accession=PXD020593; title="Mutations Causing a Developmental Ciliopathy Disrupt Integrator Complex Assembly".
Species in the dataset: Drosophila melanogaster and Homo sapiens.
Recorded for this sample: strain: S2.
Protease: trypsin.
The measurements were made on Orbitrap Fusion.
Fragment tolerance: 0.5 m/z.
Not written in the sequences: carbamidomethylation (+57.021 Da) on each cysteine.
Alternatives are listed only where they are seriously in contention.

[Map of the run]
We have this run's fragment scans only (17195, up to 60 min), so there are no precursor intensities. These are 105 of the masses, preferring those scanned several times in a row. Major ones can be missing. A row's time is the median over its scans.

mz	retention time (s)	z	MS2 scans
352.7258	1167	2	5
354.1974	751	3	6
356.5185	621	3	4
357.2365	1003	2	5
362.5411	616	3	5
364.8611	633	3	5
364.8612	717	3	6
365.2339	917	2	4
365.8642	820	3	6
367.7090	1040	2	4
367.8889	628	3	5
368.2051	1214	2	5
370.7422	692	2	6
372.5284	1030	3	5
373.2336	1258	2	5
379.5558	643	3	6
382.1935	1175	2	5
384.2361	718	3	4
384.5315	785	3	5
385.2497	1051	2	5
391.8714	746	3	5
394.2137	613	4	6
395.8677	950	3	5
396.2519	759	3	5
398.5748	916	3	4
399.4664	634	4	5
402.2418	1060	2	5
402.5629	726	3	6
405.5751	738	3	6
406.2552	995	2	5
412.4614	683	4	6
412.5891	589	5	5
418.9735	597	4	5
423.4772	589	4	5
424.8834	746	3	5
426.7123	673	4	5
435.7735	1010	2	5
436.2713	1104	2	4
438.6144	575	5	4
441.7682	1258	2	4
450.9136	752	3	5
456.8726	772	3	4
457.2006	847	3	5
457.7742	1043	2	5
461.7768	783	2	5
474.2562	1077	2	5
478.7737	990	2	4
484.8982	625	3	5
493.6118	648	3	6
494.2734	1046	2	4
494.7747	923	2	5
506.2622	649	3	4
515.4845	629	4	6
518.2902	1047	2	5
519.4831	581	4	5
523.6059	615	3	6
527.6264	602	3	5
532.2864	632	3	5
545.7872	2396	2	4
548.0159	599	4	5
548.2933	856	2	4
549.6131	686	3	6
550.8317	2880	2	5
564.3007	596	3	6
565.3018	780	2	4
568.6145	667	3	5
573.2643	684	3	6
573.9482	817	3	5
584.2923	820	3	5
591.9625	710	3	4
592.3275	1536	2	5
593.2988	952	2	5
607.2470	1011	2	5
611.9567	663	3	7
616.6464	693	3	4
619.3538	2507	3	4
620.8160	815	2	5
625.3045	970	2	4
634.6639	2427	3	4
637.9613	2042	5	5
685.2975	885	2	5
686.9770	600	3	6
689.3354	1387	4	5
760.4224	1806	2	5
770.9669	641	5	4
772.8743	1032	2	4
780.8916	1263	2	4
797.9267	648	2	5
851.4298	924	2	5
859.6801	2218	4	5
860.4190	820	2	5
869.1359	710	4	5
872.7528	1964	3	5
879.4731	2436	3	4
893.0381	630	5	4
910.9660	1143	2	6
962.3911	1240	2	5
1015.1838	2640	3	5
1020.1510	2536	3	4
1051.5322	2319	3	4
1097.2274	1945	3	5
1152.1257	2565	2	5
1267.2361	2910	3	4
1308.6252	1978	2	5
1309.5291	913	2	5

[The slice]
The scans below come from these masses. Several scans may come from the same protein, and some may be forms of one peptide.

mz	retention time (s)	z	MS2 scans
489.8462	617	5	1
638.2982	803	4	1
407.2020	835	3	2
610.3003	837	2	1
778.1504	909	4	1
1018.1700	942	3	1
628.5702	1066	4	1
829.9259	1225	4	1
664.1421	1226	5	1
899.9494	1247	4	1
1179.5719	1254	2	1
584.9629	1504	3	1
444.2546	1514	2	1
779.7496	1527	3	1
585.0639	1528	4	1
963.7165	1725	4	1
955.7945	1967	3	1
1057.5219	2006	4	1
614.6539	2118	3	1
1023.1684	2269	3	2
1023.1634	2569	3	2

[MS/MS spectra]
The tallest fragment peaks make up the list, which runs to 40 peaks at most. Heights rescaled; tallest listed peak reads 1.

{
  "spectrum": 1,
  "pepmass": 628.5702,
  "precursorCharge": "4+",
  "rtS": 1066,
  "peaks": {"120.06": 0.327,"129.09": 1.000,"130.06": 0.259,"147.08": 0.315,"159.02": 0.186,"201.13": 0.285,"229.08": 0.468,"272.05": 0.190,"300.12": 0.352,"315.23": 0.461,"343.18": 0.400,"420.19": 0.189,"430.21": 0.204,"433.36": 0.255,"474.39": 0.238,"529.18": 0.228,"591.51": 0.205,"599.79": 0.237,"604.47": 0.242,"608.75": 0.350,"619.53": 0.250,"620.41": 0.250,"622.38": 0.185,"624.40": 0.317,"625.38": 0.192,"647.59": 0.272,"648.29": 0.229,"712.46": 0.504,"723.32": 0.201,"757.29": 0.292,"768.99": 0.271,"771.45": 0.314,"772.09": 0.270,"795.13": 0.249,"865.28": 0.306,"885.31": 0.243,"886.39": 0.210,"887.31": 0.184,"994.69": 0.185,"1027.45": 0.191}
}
Peptide: KAPVKAEDVEDIEEAAEESKPAR (very likely, 90%)
Peak labels: y3 at 343.18, y11++ at 608.75, prec-H2O++++ at 624.40, y21+++ at 771.45, y22+++ at 795.13, y11-H2O++ at 599.79, b12++ at 648.29, y13++ at 723.32, b8++ at 420.19, y18++ at 994.69

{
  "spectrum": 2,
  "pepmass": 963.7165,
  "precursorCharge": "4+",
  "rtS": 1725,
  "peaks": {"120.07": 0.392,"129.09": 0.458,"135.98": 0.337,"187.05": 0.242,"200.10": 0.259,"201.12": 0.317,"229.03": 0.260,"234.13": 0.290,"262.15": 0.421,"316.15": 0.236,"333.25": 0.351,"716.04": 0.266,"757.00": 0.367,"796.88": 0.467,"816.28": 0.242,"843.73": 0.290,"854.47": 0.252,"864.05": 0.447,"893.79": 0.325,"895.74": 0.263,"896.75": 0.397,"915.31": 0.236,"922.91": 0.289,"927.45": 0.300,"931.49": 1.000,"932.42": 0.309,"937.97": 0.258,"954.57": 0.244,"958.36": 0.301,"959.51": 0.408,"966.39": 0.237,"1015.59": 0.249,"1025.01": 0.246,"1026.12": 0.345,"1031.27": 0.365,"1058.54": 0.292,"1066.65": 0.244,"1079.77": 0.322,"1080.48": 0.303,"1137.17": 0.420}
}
Peptide: not identified

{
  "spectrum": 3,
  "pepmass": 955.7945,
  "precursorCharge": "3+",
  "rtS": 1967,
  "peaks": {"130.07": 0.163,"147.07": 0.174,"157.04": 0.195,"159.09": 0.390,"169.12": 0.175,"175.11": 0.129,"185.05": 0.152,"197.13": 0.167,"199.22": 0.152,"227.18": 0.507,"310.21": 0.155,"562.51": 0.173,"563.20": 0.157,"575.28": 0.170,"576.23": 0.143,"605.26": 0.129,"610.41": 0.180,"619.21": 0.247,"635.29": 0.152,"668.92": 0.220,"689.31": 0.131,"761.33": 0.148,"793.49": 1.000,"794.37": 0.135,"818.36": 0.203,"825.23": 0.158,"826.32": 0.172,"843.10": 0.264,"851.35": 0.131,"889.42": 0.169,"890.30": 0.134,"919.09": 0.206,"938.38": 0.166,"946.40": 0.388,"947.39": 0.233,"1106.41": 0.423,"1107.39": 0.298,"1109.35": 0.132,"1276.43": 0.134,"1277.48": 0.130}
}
Peptide: SPPGKDDQLWLVMEYCGAGSVTDLVK (near certain, 99%)
Peak labels: y11 at 1106.41, imm(W) at 159.09, y10 at 946.40, y22+++ at 843.10, b11++ at 619.21, y10 iso1 at 947.39, b12++ at 668.92, y8 at 818.36, a2 at 157.04, y1 at 147.07, y5 at 575.28, y9 at 889.42, b9 at 938.38, y1-NH3 at 130.07, b8 at 825.23, b10++ at 563.20, y12++ at 635.29, b2 at 185.05, y7 at 761.33

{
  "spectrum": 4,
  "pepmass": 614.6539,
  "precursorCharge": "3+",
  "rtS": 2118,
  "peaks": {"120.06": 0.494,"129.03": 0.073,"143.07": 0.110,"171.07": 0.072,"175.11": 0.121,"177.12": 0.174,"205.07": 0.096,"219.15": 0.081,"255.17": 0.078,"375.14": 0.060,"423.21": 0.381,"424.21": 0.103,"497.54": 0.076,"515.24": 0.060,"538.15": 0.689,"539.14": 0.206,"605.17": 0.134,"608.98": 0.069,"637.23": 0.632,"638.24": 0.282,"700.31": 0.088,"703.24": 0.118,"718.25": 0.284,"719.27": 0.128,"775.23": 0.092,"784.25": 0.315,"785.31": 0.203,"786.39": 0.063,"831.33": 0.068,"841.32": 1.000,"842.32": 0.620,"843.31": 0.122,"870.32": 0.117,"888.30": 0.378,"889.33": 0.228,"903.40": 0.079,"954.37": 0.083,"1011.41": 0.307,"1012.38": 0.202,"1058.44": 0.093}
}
Peptide: DKMTELLGLGFVDTFR (near certain, 99%)
Peak labels: y7 at 841.32, y4 at 538.15, y5 at 637.23, y7 iso1 at 842.32, imm(F) at 120.06, y3 at 423.21, b8 at 888.30, y6 at 784.25, y9 at 1011.41, b6 at 718.25, y5 iso1 at 638.24, b8 iso1 at 889.33, y4 iso1 at 539.14, y6 iso1 at 785.31, y9 iso1 at 1012.38, b5 at 605.17, b6 iso1 at 719.27, y1 at 175.11, b8-H2O at 870.32, y3 iso1 at 424.21, b10 at 1058.44, b6-H2O at 700.31, y8 at 954.37, b7 at 831.33, b3 at 375.14

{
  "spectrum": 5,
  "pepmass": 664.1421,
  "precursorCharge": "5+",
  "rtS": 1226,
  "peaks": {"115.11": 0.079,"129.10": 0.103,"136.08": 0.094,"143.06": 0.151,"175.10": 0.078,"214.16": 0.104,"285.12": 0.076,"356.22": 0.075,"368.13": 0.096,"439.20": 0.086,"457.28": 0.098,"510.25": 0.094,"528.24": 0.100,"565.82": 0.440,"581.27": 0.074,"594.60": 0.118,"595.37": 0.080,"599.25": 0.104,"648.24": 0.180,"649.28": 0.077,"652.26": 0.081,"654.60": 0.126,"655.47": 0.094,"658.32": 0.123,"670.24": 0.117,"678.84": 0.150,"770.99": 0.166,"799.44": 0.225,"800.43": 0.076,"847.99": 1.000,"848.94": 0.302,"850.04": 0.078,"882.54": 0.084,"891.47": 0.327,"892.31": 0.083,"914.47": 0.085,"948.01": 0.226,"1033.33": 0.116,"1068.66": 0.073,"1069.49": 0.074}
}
Peptide: AAATAAAAAIAAQQAGILSPGPSPAHHHEPTTSSR (near certain, 99%)
Peak labels: y16++ at 847.99, y17++ at 891.47, y18++ at 948.01, y15++ at 799.44, y6 at 648.24, y14++ at 770.99, b2 at 143.06, y12++ at 678.84, y17+++ or y10++ at 594.60, b9 or y19+++ at 670.24, y20++ or y9-H2O at 1033.33, b8 at 599.25, b3 at 214.16, b7 at 528.24, b6 at 457.28, b5-H2O at 368.13, b7-H2O at 510.25, b6-H2O at 439.20, y8 at 914.47, y17-H2O++ at 882.54, b9-H2O at 652.26, a2 at 115.11, y1 at 175.10, y6 iso1 at 649.28, b8-H2O at 581.27, y21++ at 1068.66

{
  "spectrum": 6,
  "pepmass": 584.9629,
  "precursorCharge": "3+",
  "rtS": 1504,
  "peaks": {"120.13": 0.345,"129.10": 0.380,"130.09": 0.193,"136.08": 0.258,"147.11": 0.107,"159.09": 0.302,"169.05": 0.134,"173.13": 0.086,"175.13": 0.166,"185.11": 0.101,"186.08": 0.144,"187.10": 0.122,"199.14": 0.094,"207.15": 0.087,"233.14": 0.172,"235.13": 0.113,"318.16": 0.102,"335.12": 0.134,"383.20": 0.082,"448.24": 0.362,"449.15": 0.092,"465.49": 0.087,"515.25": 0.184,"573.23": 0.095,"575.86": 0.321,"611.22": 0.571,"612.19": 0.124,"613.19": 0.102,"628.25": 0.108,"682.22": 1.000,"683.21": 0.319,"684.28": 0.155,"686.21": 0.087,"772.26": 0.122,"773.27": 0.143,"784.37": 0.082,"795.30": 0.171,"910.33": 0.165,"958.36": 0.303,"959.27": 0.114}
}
Peptide: GQSLKEEWIAYICR (near certain, 99%)
Peak labels: y5 at 682.22, y4 at 611.22, y3 at 448.24, y5 iso1 at 683.21, b8 at 958.36, imm(W) at 159.09, imm(Y) at 136.08, y6 at 795.30, y1 at 175.13, b2 at 186.08, y2 at 335.12, b2-NH3 at 169.05, y4 iso1 at 612.19, b7 at 772.26, b8 iso1 at 959.27, y3 iso1 at 449.15, y12++ at 784.37

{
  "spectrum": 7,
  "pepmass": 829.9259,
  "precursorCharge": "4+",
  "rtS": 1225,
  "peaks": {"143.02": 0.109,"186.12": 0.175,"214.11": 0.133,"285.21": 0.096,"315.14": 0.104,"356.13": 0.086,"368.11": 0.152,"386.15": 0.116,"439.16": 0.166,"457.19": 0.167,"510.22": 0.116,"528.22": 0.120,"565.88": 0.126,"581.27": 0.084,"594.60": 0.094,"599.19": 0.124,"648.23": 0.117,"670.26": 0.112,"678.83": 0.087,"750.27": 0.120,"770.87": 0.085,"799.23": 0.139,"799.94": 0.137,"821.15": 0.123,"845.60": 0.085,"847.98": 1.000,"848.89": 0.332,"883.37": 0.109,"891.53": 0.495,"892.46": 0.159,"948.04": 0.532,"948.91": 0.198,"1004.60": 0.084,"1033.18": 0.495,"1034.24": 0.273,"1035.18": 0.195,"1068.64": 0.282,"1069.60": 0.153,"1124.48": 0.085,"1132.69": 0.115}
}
Same neutral mass as scan 5, at another charge and at about the same time. Shared peaks include scan 5's y6, y12++, y14++, y15++, y16++, y17++, y18++ and y21++.
Peptide: AAATAAAAAIAAQQAGILSPGPSPAHHHEPTTSSR (near certain, 99%)
Peak labels: y16++ at 847.98, y18++ at 948.04, y20++ at 1033.18, y17++ at 891.53, y21++ at 1068.64, a3 at 186.12, b6 at 457.19, b6-H2O at 439.16, b5-H2O at 368.11, y15++ at 799.23, b3 at 214.11, b8 at 599.19, b7 at 528.22, y6 at 648.23, b5 at 386.15, b7-H2O at 510.22, y22++ at 1132.69, b9 at 670.26, b2 at 143.02, b4 at 315.14, y17+++ or y10++ at 594.60, y12++ at 678.83, y14++ at 770.87, y25+++ at 845.60, b8-H2O at 581.27, y19++ at 1004.60

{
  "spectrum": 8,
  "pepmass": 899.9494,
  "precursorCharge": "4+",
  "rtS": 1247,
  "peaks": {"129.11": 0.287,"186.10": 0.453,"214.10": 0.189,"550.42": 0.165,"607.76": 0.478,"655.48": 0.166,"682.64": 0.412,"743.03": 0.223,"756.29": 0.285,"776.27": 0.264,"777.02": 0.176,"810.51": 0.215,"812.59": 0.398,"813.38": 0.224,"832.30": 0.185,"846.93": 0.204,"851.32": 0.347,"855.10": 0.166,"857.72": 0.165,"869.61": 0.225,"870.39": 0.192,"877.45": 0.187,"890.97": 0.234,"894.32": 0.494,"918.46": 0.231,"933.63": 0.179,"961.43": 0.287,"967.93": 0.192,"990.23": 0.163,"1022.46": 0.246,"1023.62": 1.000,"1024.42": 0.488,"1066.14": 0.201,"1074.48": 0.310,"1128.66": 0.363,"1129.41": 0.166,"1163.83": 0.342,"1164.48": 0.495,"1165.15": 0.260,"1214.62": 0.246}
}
Peptide: NVPGTISNSVSITPALPLSQSHQNQHNDQKNDR (very likely, 90%)
Peak labels: y17++ at 1023.62, y20++ at 1164.48, a2 at 186.10, y17+++ at 682.64, y31+++ at 1128.66, b23++ at 1165.15, y21++ at 1214.62, y15++ at 918.46, b2 at 214.10

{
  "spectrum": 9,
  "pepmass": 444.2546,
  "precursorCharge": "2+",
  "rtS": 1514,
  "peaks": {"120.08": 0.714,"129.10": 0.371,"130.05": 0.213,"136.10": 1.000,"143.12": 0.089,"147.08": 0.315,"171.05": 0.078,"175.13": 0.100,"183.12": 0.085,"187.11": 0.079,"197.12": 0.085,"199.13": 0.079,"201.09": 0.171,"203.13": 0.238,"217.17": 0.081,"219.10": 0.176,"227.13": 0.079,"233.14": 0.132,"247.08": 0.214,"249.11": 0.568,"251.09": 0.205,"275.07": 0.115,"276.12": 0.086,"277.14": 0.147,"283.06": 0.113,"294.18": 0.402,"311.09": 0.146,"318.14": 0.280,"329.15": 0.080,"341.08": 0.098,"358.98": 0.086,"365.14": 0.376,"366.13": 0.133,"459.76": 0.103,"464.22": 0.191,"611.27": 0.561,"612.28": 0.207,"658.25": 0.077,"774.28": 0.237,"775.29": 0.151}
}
Peptide: LYFVAFK (near certain, 99%)
Peak labels: imm(Y) at 136.10, imm(F) at 120.08, a2 at 249.11, y5 at 611.27, y2 at 294.18, y3 at 365.14, y1-H2O at 129.10, y1 at 147.08, y6 at 774.28, y5 iso1 at 612.28, y4 at 464.22, y6 iso1 at 775.29, b2 at 277.14, y3 iso1 at 366.13

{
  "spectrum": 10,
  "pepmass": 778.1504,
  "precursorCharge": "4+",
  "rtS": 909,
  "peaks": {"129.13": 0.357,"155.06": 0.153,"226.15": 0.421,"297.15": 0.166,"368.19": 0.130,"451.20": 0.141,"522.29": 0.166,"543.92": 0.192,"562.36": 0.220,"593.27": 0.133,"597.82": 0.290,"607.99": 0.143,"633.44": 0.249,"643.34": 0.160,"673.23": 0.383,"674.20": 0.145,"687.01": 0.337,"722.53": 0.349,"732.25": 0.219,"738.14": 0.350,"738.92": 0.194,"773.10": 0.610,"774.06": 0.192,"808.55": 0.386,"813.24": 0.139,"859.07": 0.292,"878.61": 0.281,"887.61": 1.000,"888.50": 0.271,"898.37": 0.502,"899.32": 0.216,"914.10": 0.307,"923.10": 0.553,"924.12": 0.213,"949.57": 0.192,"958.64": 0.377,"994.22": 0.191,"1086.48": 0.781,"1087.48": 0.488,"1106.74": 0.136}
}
Peptide: SKENDVPGAPGAAAAGTATASAKPGPAAATTTATK (very likely, 90%)
Peak labels: y20++ at 887.61, y12 at 1086.48, y17++ at 773.10, y21++ at 923.10, b9 at 898.37, y12 iso1 at 1087.48, y18++ at 808.55, b6 at 673.23, y22++ at 958.64, y1-H2O at 129.13, y26+++ at 738.14, y16++ at 722.53, y24+++ or y15++ at 687.01, y19++ at 859.07, b13++ at 597.82, y20-H2O++ or y31-H2O+++ at 878.61, b14++ or y22-H2O+++ at 633.44, b12++ at 562.36, b9 iso1 at 899.32, y12++ at 543.92, y22-H2O++ at 949.57, y23++ at 994.22, y14++ at 643.34, b6 iso1 at 674.20, y13++ at 607.99, y29+++ at 813.24, y26++ at 1106.74

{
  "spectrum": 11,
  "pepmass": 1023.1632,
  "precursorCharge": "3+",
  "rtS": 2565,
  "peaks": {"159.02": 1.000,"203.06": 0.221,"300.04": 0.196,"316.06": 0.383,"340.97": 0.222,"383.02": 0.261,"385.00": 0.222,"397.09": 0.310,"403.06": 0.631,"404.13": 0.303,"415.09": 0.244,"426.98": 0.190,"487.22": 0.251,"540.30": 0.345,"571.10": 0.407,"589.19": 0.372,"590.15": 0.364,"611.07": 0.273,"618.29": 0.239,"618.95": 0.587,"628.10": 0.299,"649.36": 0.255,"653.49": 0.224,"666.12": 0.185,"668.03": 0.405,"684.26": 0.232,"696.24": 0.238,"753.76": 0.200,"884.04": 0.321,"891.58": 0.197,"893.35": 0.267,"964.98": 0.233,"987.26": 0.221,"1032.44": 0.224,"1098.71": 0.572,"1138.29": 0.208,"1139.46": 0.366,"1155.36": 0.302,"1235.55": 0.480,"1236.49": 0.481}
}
Peptide: SDLWSLGITALEMAESQPPLCDLHPMR (very likely, 90%)
Peak labels: imm(W) at 159.02, y3 at 403.06, y19++ at 1098.71, y10 at 1235.55, b3 at 316.06, b5 at 589.19, y4 at 540.30, y20++ at 1155.36, b9++ at 487.22, y10++ at 618.29, b6-H2O at 684.26, y5 at 653.49, b2 at 203.06, y15++ at 891.58

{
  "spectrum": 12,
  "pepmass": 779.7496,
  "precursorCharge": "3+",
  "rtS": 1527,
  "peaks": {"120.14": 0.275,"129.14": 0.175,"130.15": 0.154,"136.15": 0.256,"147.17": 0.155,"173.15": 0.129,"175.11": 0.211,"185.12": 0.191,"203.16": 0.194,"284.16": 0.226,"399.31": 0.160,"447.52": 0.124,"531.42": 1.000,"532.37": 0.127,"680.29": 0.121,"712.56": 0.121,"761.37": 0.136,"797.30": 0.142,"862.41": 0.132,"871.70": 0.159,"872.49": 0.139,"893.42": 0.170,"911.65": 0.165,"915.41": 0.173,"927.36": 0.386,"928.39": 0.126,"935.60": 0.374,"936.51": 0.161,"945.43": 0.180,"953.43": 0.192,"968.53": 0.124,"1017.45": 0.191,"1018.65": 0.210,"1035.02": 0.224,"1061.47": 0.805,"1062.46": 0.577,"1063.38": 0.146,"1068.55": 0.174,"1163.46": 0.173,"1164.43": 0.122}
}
Peptide: TTVTLDKDAFALPADKEFNLK (very likely, 90%)
Peak labels: y9++ at 531.42, y9 at 1061.47, y9 iso1 at 1062.46, b9-H2O at 927.36, imm(F) at 120.14, b3-H2O at 284.16, a2 at 175.11, y18++ at 1018.65, b2 at 203.16, b2-H2O at 185.12, b9 at 945.43, y1-H2O at 129.14, y19++ at 1068.55, b11 at 1163.46, y7 at 893.42, y16++ at 911.65, y1 at 147.17, y6-NH3 at 761.37, b11 iso1 at 1164.43, y19+++ at 712.56

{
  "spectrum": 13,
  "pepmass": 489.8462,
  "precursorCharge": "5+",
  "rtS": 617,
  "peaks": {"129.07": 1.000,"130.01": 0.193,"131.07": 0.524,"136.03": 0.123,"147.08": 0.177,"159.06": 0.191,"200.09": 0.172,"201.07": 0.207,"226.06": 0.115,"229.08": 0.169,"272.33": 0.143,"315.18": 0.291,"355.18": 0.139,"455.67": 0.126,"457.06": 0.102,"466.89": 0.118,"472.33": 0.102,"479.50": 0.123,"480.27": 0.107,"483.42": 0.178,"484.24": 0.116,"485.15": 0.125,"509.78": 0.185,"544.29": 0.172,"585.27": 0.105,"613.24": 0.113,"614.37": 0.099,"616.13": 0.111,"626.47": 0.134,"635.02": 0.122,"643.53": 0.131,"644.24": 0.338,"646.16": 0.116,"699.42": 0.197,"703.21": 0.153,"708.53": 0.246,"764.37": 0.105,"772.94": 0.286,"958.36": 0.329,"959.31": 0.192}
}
Peptide: SADKEN[Deamidated]GVVEEEAKPSTETKPAK (very likely, 85%)
Peak labels: y1-H2O at 129.07, a2 at 131.07, y12++ at 644.24, y9 or y18++ at 958.36, y3 at 315.18, y14++ at 772.94, y13++ at 708.53, y2-NH3 at 201.07, y13-H2O++ at 699.42, b2 at 159.06, y1 at 147.08, y5 at 544.29, y2-H2O at 200.09, b7 at 703.21, b6 at 646.16

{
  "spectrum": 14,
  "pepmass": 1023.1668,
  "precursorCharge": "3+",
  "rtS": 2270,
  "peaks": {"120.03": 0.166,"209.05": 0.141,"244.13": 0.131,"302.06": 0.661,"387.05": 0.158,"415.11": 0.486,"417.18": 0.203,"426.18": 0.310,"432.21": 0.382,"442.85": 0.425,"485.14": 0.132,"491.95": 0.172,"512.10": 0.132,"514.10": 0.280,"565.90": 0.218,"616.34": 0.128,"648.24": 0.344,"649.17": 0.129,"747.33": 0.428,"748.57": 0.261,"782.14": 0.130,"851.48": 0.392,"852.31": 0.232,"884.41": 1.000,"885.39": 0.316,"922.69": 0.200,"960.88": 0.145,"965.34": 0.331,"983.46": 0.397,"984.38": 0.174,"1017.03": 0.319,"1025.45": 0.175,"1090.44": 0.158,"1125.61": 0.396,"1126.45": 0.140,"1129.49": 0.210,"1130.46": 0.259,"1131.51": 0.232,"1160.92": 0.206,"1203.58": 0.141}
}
Peptide: DGEIVFGVAHIYASFNDTFVHVTDLSGR with an M+1 precursor (toss-up, 60%); or DGEIVFGVAHIYASFN[Deamidated]DTFVHVTDLSGR (long shot, 25%)
Deamidation and a 13C precursor both add about 1 Da.
Peak labels (best match): y8 at 884.41, b3 at 302.06, b4 at 415.11, y7 at 747.33, y8++ at 442.85, y9 at 983.46, y20++ at 1125.61, y4 at 432.21, y6 at 648.24, prec-H2O+++ at 1017.03, y8 iso1 at 885.39, b5 at 514.10, y10 at 1130.46, y10 iso1 at 1131.51, y10++ or y15+++ at 565.90, b21++ at 1160.92, y25+++ at 922.69, b10 at 1025.45, y9 iso1 at 984.38, imm(F) at 120.03, a4 at 387.05, y19++ at 1090.44, y22++ at 1203.58, y6 iso1 at 649.17, y11++ at 616.34

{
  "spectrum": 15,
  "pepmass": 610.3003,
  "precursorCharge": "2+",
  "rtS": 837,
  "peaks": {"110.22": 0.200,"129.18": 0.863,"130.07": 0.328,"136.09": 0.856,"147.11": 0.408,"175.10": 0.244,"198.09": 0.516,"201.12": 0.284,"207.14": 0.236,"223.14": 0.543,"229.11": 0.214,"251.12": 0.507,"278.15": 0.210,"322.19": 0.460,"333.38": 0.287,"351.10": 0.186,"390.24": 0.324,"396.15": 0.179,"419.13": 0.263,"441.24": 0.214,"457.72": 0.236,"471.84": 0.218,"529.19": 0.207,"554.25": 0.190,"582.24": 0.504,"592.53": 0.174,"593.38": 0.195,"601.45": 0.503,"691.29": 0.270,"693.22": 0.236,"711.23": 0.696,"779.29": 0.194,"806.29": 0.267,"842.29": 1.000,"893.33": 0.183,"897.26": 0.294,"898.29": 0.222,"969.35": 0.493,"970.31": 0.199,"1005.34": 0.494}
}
Peptide: HLYHDLYMK (near certain, 98%)
Peak labels: y1-H2O at 129.18, imm(Y) at 136.09, a2 at 223.14, b2 at 251.12, prec-H2O++ at 601.45, y7 at 969.35, y1 at 147.11, b6++ at 390.24, y6 at 806.29, b7++ at 471.84, y3 at 441.24, y2 at 278.15, y7 iso1 at 970.31, b6 at 779.29, y4 at 554.25, b3-H2O at 396.15

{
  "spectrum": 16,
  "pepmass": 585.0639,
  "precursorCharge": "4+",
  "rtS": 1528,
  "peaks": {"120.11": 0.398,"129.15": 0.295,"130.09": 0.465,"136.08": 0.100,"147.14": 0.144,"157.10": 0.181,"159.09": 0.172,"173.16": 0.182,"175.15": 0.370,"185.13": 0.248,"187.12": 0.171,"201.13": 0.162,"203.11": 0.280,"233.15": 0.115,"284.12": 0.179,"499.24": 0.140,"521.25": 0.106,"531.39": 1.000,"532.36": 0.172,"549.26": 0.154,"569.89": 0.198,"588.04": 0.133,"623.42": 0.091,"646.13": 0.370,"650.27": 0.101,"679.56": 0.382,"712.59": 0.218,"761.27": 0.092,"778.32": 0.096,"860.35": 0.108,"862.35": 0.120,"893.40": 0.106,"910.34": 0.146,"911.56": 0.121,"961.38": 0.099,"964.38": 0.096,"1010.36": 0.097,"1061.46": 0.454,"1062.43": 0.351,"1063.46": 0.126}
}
Same neutral mass as scan 12, in a different charge state and at about the same time. Recurring here: that scan's b2, y1, y7, y9, y9++ and y19+++.
Peptide: TTVTLDKDAFALPADKEFNLK (near certain, 99%)
Peak labels: y9++ at 531.39, y1-NH3 at 130.09, y9 at 1061.46, imm(F) at 120.11, y18+++ at 679.56, a2 at 175.15, y17+++ at 646.13, y9 iso1 at 1062.43, y1-H2O at 129.15, b2 at 203.11, b2-H2O at 185.13, y19+++ at 712.59, y15+++ at 569.89, b3-H2O at 284.12, y1 at 147.14, y10++ at 588.04, y7 at 893.40, y4 at 521.25, y5 at 650.27, y8 at 964.38, y6 at 778.32, y11++ at 623.42

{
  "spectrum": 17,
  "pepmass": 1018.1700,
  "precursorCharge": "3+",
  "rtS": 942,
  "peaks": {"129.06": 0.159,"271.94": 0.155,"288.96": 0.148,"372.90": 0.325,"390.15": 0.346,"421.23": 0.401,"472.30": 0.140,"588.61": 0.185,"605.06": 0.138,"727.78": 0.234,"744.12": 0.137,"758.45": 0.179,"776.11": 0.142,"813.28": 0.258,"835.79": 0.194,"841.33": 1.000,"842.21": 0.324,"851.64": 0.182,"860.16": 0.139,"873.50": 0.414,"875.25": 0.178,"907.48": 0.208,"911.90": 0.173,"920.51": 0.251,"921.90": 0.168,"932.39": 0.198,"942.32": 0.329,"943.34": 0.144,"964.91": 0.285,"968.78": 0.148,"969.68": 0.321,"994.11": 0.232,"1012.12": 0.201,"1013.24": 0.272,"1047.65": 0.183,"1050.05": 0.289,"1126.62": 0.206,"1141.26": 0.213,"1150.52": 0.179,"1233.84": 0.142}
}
Peptide: CQTPTPATPRPTPPPPQSQATPPPSSGGSR (very likely, 90%)
Peak labels: y9 at 841.33, y9++ at 421.23, b3 at 390.15, y10 at 942.32, y8++ or b3-NH3 at 372.90, y9 iso1 at 842.21, y21++ at 1050.05, y29+++ at 964.91, y11 at 1013.24, y15++ at 727.78, y12 at 1141.26, b2-NH3 at 271.94, b2 at 288.96, y10 iso1 at 943.34, y16++ at 776.11, y8 at 744.12

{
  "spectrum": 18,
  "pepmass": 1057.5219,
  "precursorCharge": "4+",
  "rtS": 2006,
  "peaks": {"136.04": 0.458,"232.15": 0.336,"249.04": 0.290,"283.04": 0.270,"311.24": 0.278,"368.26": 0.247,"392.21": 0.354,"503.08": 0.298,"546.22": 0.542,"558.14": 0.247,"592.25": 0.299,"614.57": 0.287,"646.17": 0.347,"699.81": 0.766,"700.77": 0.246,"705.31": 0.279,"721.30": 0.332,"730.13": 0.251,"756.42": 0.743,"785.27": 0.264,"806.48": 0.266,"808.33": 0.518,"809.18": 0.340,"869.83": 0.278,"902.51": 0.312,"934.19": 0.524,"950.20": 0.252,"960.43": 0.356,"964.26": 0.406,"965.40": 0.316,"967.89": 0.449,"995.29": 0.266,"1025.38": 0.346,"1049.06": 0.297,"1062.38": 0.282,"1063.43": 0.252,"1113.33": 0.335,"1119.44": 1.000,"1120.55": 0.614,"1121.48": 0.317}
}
Peptide: HTQGAIIPHCIVALPNSN[Deamidated]GMQLLLCYDNEGVYVNTVGR with an M+2 precursor (toss-up, 50%); or HTQGAIIPHCIVALPNSNGMQLLLCYDN[Deamidated]EGVYVNTVGR with an M+2 precursor (long shot, 25%); or HTQGAIIPHCIVALPN[Deamidated]SNGMQLLLCYDNEGVYVNTVGR with an M+2 precursor (long shot, 10%)
Peak labels (best match): b13++ at 699.81, b14++ at 756.42, y5 at 546.22, y7 at 808.33, imm(Y) at 136.04, y9 at 964.26, y7 iso1 at 809.18, y2 at 232.15, b7 at 721.30, y9 iso1 at 965.40, b11++ at 614.57, b20+++ at 705.31, b22+++ at 785.27, b10++ at 558.14

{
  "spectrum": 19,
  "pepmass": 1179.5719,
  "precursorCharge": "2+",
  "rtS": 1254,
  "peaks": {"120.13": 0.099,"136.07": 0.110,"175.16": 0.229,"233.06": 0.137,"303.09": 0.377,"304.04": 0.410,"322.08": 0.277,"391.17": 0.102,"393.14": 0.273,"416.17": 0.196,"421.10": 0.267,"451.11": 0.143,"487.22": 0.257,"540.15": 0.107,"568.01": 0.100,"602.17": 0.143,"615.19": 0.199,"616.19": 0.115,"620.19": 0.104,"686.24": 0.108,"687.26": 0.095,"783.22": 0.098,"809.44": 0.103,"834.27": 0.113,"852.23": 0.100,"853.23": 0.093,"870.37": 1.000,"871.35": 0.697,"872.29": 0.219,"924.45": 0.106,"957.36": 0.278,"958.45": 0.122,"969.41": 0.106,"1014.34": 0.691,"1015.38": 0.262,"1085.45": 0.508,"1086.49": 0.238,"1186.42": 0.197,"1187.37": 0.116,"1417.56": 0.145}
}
Peptide: YSAVFSGASASGSTAGSPSAQALQR (near certain, 99%)
Peak labels: y8 at 870.37, y8 iso1 at 871.35, y10 at 1014.34, y11 at 1085.45, b3-H2O at 304.04, y2 at 303.09, y9 at 957.36, b3 at 322.08, a4 at 393.14, b4 at 421.10, y10 iso1 at 1015.38, y4 at 487.22, y11 iso1 at 1086.49, y1 at 175.16, y5 at 615.19, y12 at 1186.42, y3 at 416.17, y15 at 1417.56, b2-H2O at 233.06, y9 iso1 at 958.45, y12 iso1 at 1187.37, y6 at 686.24, a5 at 540.15, y21++ at 969.41, b9-H2O or y19++ at 852.23, imm(F) at 120.13, b8 at 783.22

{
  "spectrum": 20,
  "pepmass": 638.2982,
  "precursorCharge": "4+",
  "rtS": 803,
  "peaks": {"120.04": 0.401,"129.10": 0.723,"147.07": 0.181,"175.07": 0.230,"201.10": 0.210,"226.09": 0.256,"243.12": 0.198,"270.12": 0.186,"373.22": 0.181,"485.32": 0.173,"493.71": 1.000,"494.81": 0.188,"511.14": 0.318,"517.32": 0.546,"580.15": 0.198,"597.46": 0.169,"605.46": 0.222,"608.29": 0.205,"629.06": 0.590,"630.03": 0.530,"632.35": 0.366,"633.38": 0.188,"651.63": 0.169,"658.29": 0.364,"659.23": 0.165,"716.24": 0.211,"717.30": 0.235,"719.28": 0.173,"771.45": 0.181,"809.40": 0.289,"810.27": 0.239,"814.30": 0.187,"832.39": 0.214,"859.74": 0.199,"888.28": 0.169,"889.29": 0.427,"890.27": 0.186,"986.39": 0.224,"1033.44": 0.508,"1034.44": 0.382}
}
Peptide: RLPGSFSSTGEESDNPPESSGEKR (near certain, 99%)
Peak labels: y9++ at 493.71, a1 at 129.10, y8 at 889.29, imm(F) at 120.04, b6 at 658.29, b5 at 511.14, y15++ at 809.40, y1 at 175.07, y9 at 986.39, b8 at 832.39, y13++ at 716.24, y11++ at 608.29, y16++ at 859.74, b8-H2O at 814.30, b2 at 270.12, y8 iso1 at 890.27, b7++ at 373.22, y12++ at 651.63, b6 iso1 at 659.23

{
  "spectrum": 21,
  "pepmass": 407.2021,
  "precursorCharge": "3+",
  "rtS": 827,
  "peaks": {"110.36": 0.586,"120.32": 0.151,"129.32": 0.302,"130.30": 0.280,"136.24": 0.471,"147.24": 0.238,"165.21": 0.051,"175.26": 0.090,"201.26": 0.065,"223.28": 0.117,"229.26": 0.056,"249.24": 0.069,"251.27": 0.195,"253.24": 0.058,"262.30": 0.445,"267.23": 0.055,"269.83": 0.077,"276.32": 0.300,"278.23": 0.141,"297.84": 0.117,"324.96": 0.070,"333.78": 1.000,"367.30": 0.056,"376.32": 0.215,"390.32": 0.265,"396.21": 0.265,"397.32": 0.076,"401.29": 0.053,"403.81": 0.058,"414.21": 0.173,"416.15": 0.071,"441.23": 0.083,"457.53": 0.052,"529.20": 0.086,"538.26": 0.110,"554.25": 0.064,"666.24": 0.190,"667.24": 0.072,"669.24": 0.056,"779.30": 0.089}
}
The same neutral mass as scan 15, at another charge and at about the same time. The peaks in common include that scan's b2, b6, b6++, y1, y2, y3 and y4.
Peptide: HLYHDLYMK (near certain, 99%)
Peak labels: b5++ at 333.78, imm(H) at 110.36, imm(Y) at 136.24, b4++ at 276.32, b3-H2O at 396.21, b6++ at 390.32, y1 at 147.24, b2 at 251.27, b5 at 666.24, b3 at 414.21, y2 at 278.23, b6 at 779.30, y3 at 441.23, b3-H2O iso1 at 397.32, b5 iso1 at 667.24, y4 at 554.25, y6++ at 403.81, y5 at 669.24, b4-H2O++ at 267.23, prec-H2O+++ at 401.29

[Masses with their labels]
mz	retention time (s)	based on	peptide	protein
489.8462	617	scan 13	SADKEN[Deamidated]GVVEEEAKPSTETKPAK	Rrp1
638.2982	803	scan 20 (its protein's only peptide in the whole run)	RLPGSFSSTGEESDNPPESSGEKR	shn (rests on one peptide)
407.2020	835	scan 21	HLYHDLYMK	RpL19
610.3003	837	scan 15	HLYHDLYMK	RpL19
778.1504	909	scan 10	SKENDVPGAPGAAAAGTATASAKPGPAAATTTATK	msn
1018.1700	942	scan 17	CQTPTPATPRPTPPPPQSQATPPPSSGGSR	simj
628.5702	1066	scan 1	KAPVKAEDVEDIEEAAEESKPAR	Rrp1
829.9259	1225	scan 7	AAATAAAAAIAAQQAGILSPGPSPAHHHEPTTSSR	simj
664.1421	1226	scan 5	AAATAAAAAIAAQQAGILSPGPSPAHHHEPTTSSR	simj
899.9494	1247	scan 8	NVPGTISNSVSITPALPLSQSHQNQHNDQKNDR	simj
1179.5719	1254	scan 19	YSAVFSGASASGSTAGSPSAQALQR	msn
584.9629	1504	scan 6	GQSLKEEWIAYICR	msn
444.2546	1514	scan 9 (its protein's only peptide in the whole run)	LYFVAFK	Cdc14 (rests on one peptide)
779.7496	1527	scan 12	TTVTLDKDAFALPADKEFNLK	Rrp1
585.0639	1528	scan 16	TTVTLDKDAFALPADKEFNLK	Rrp1
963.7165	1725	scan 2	unlabelled	-
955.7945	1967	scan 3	SPPGKDDQLWLVMEYCGAGSVTDLVK	msn
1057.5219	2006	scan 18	HTQGAIIPHCIVALPNSN[Deamidated]GMQLLLCYDNEGVYVNTVGR with an M+2 precursor (uncertain)	msn
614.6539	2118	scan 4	DKMTELLGLGFVDTFR	Rrp1
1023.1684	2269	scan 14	DGEIVFGVAHIYASFNDTFVHVTDLSGR with an M+1 precursor (uncertain)	RpS14a
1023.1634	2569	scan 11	SDLWSLGITALEMAESQPPLCDLHPMR	msn

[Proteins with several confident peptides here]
- Scans 1, 4, 12, 13 and 16: 4 peptides of Recombination repair protein 1 (Rrp1, P27864). These scans cover residues 327-349, 353-375, 408-428 and 600-615 of its 679 residues.
- Scans 3, 6, 10, 11, 18 and 19: 6 peptides of non-specific serine/threonine protein kinase (msn, Q9W002). These scans cover residues 100-125, 129-142, 221-247, 825-849, 868-902 and 1377-1414 of its 1504 residues.
- Scans 5, 7, 8 and 17: 3 peptides of Simjang, isoform E (simj, M9PF79). These scans cover residues 381-413, 624-653 and 657-691 of its 937 residues.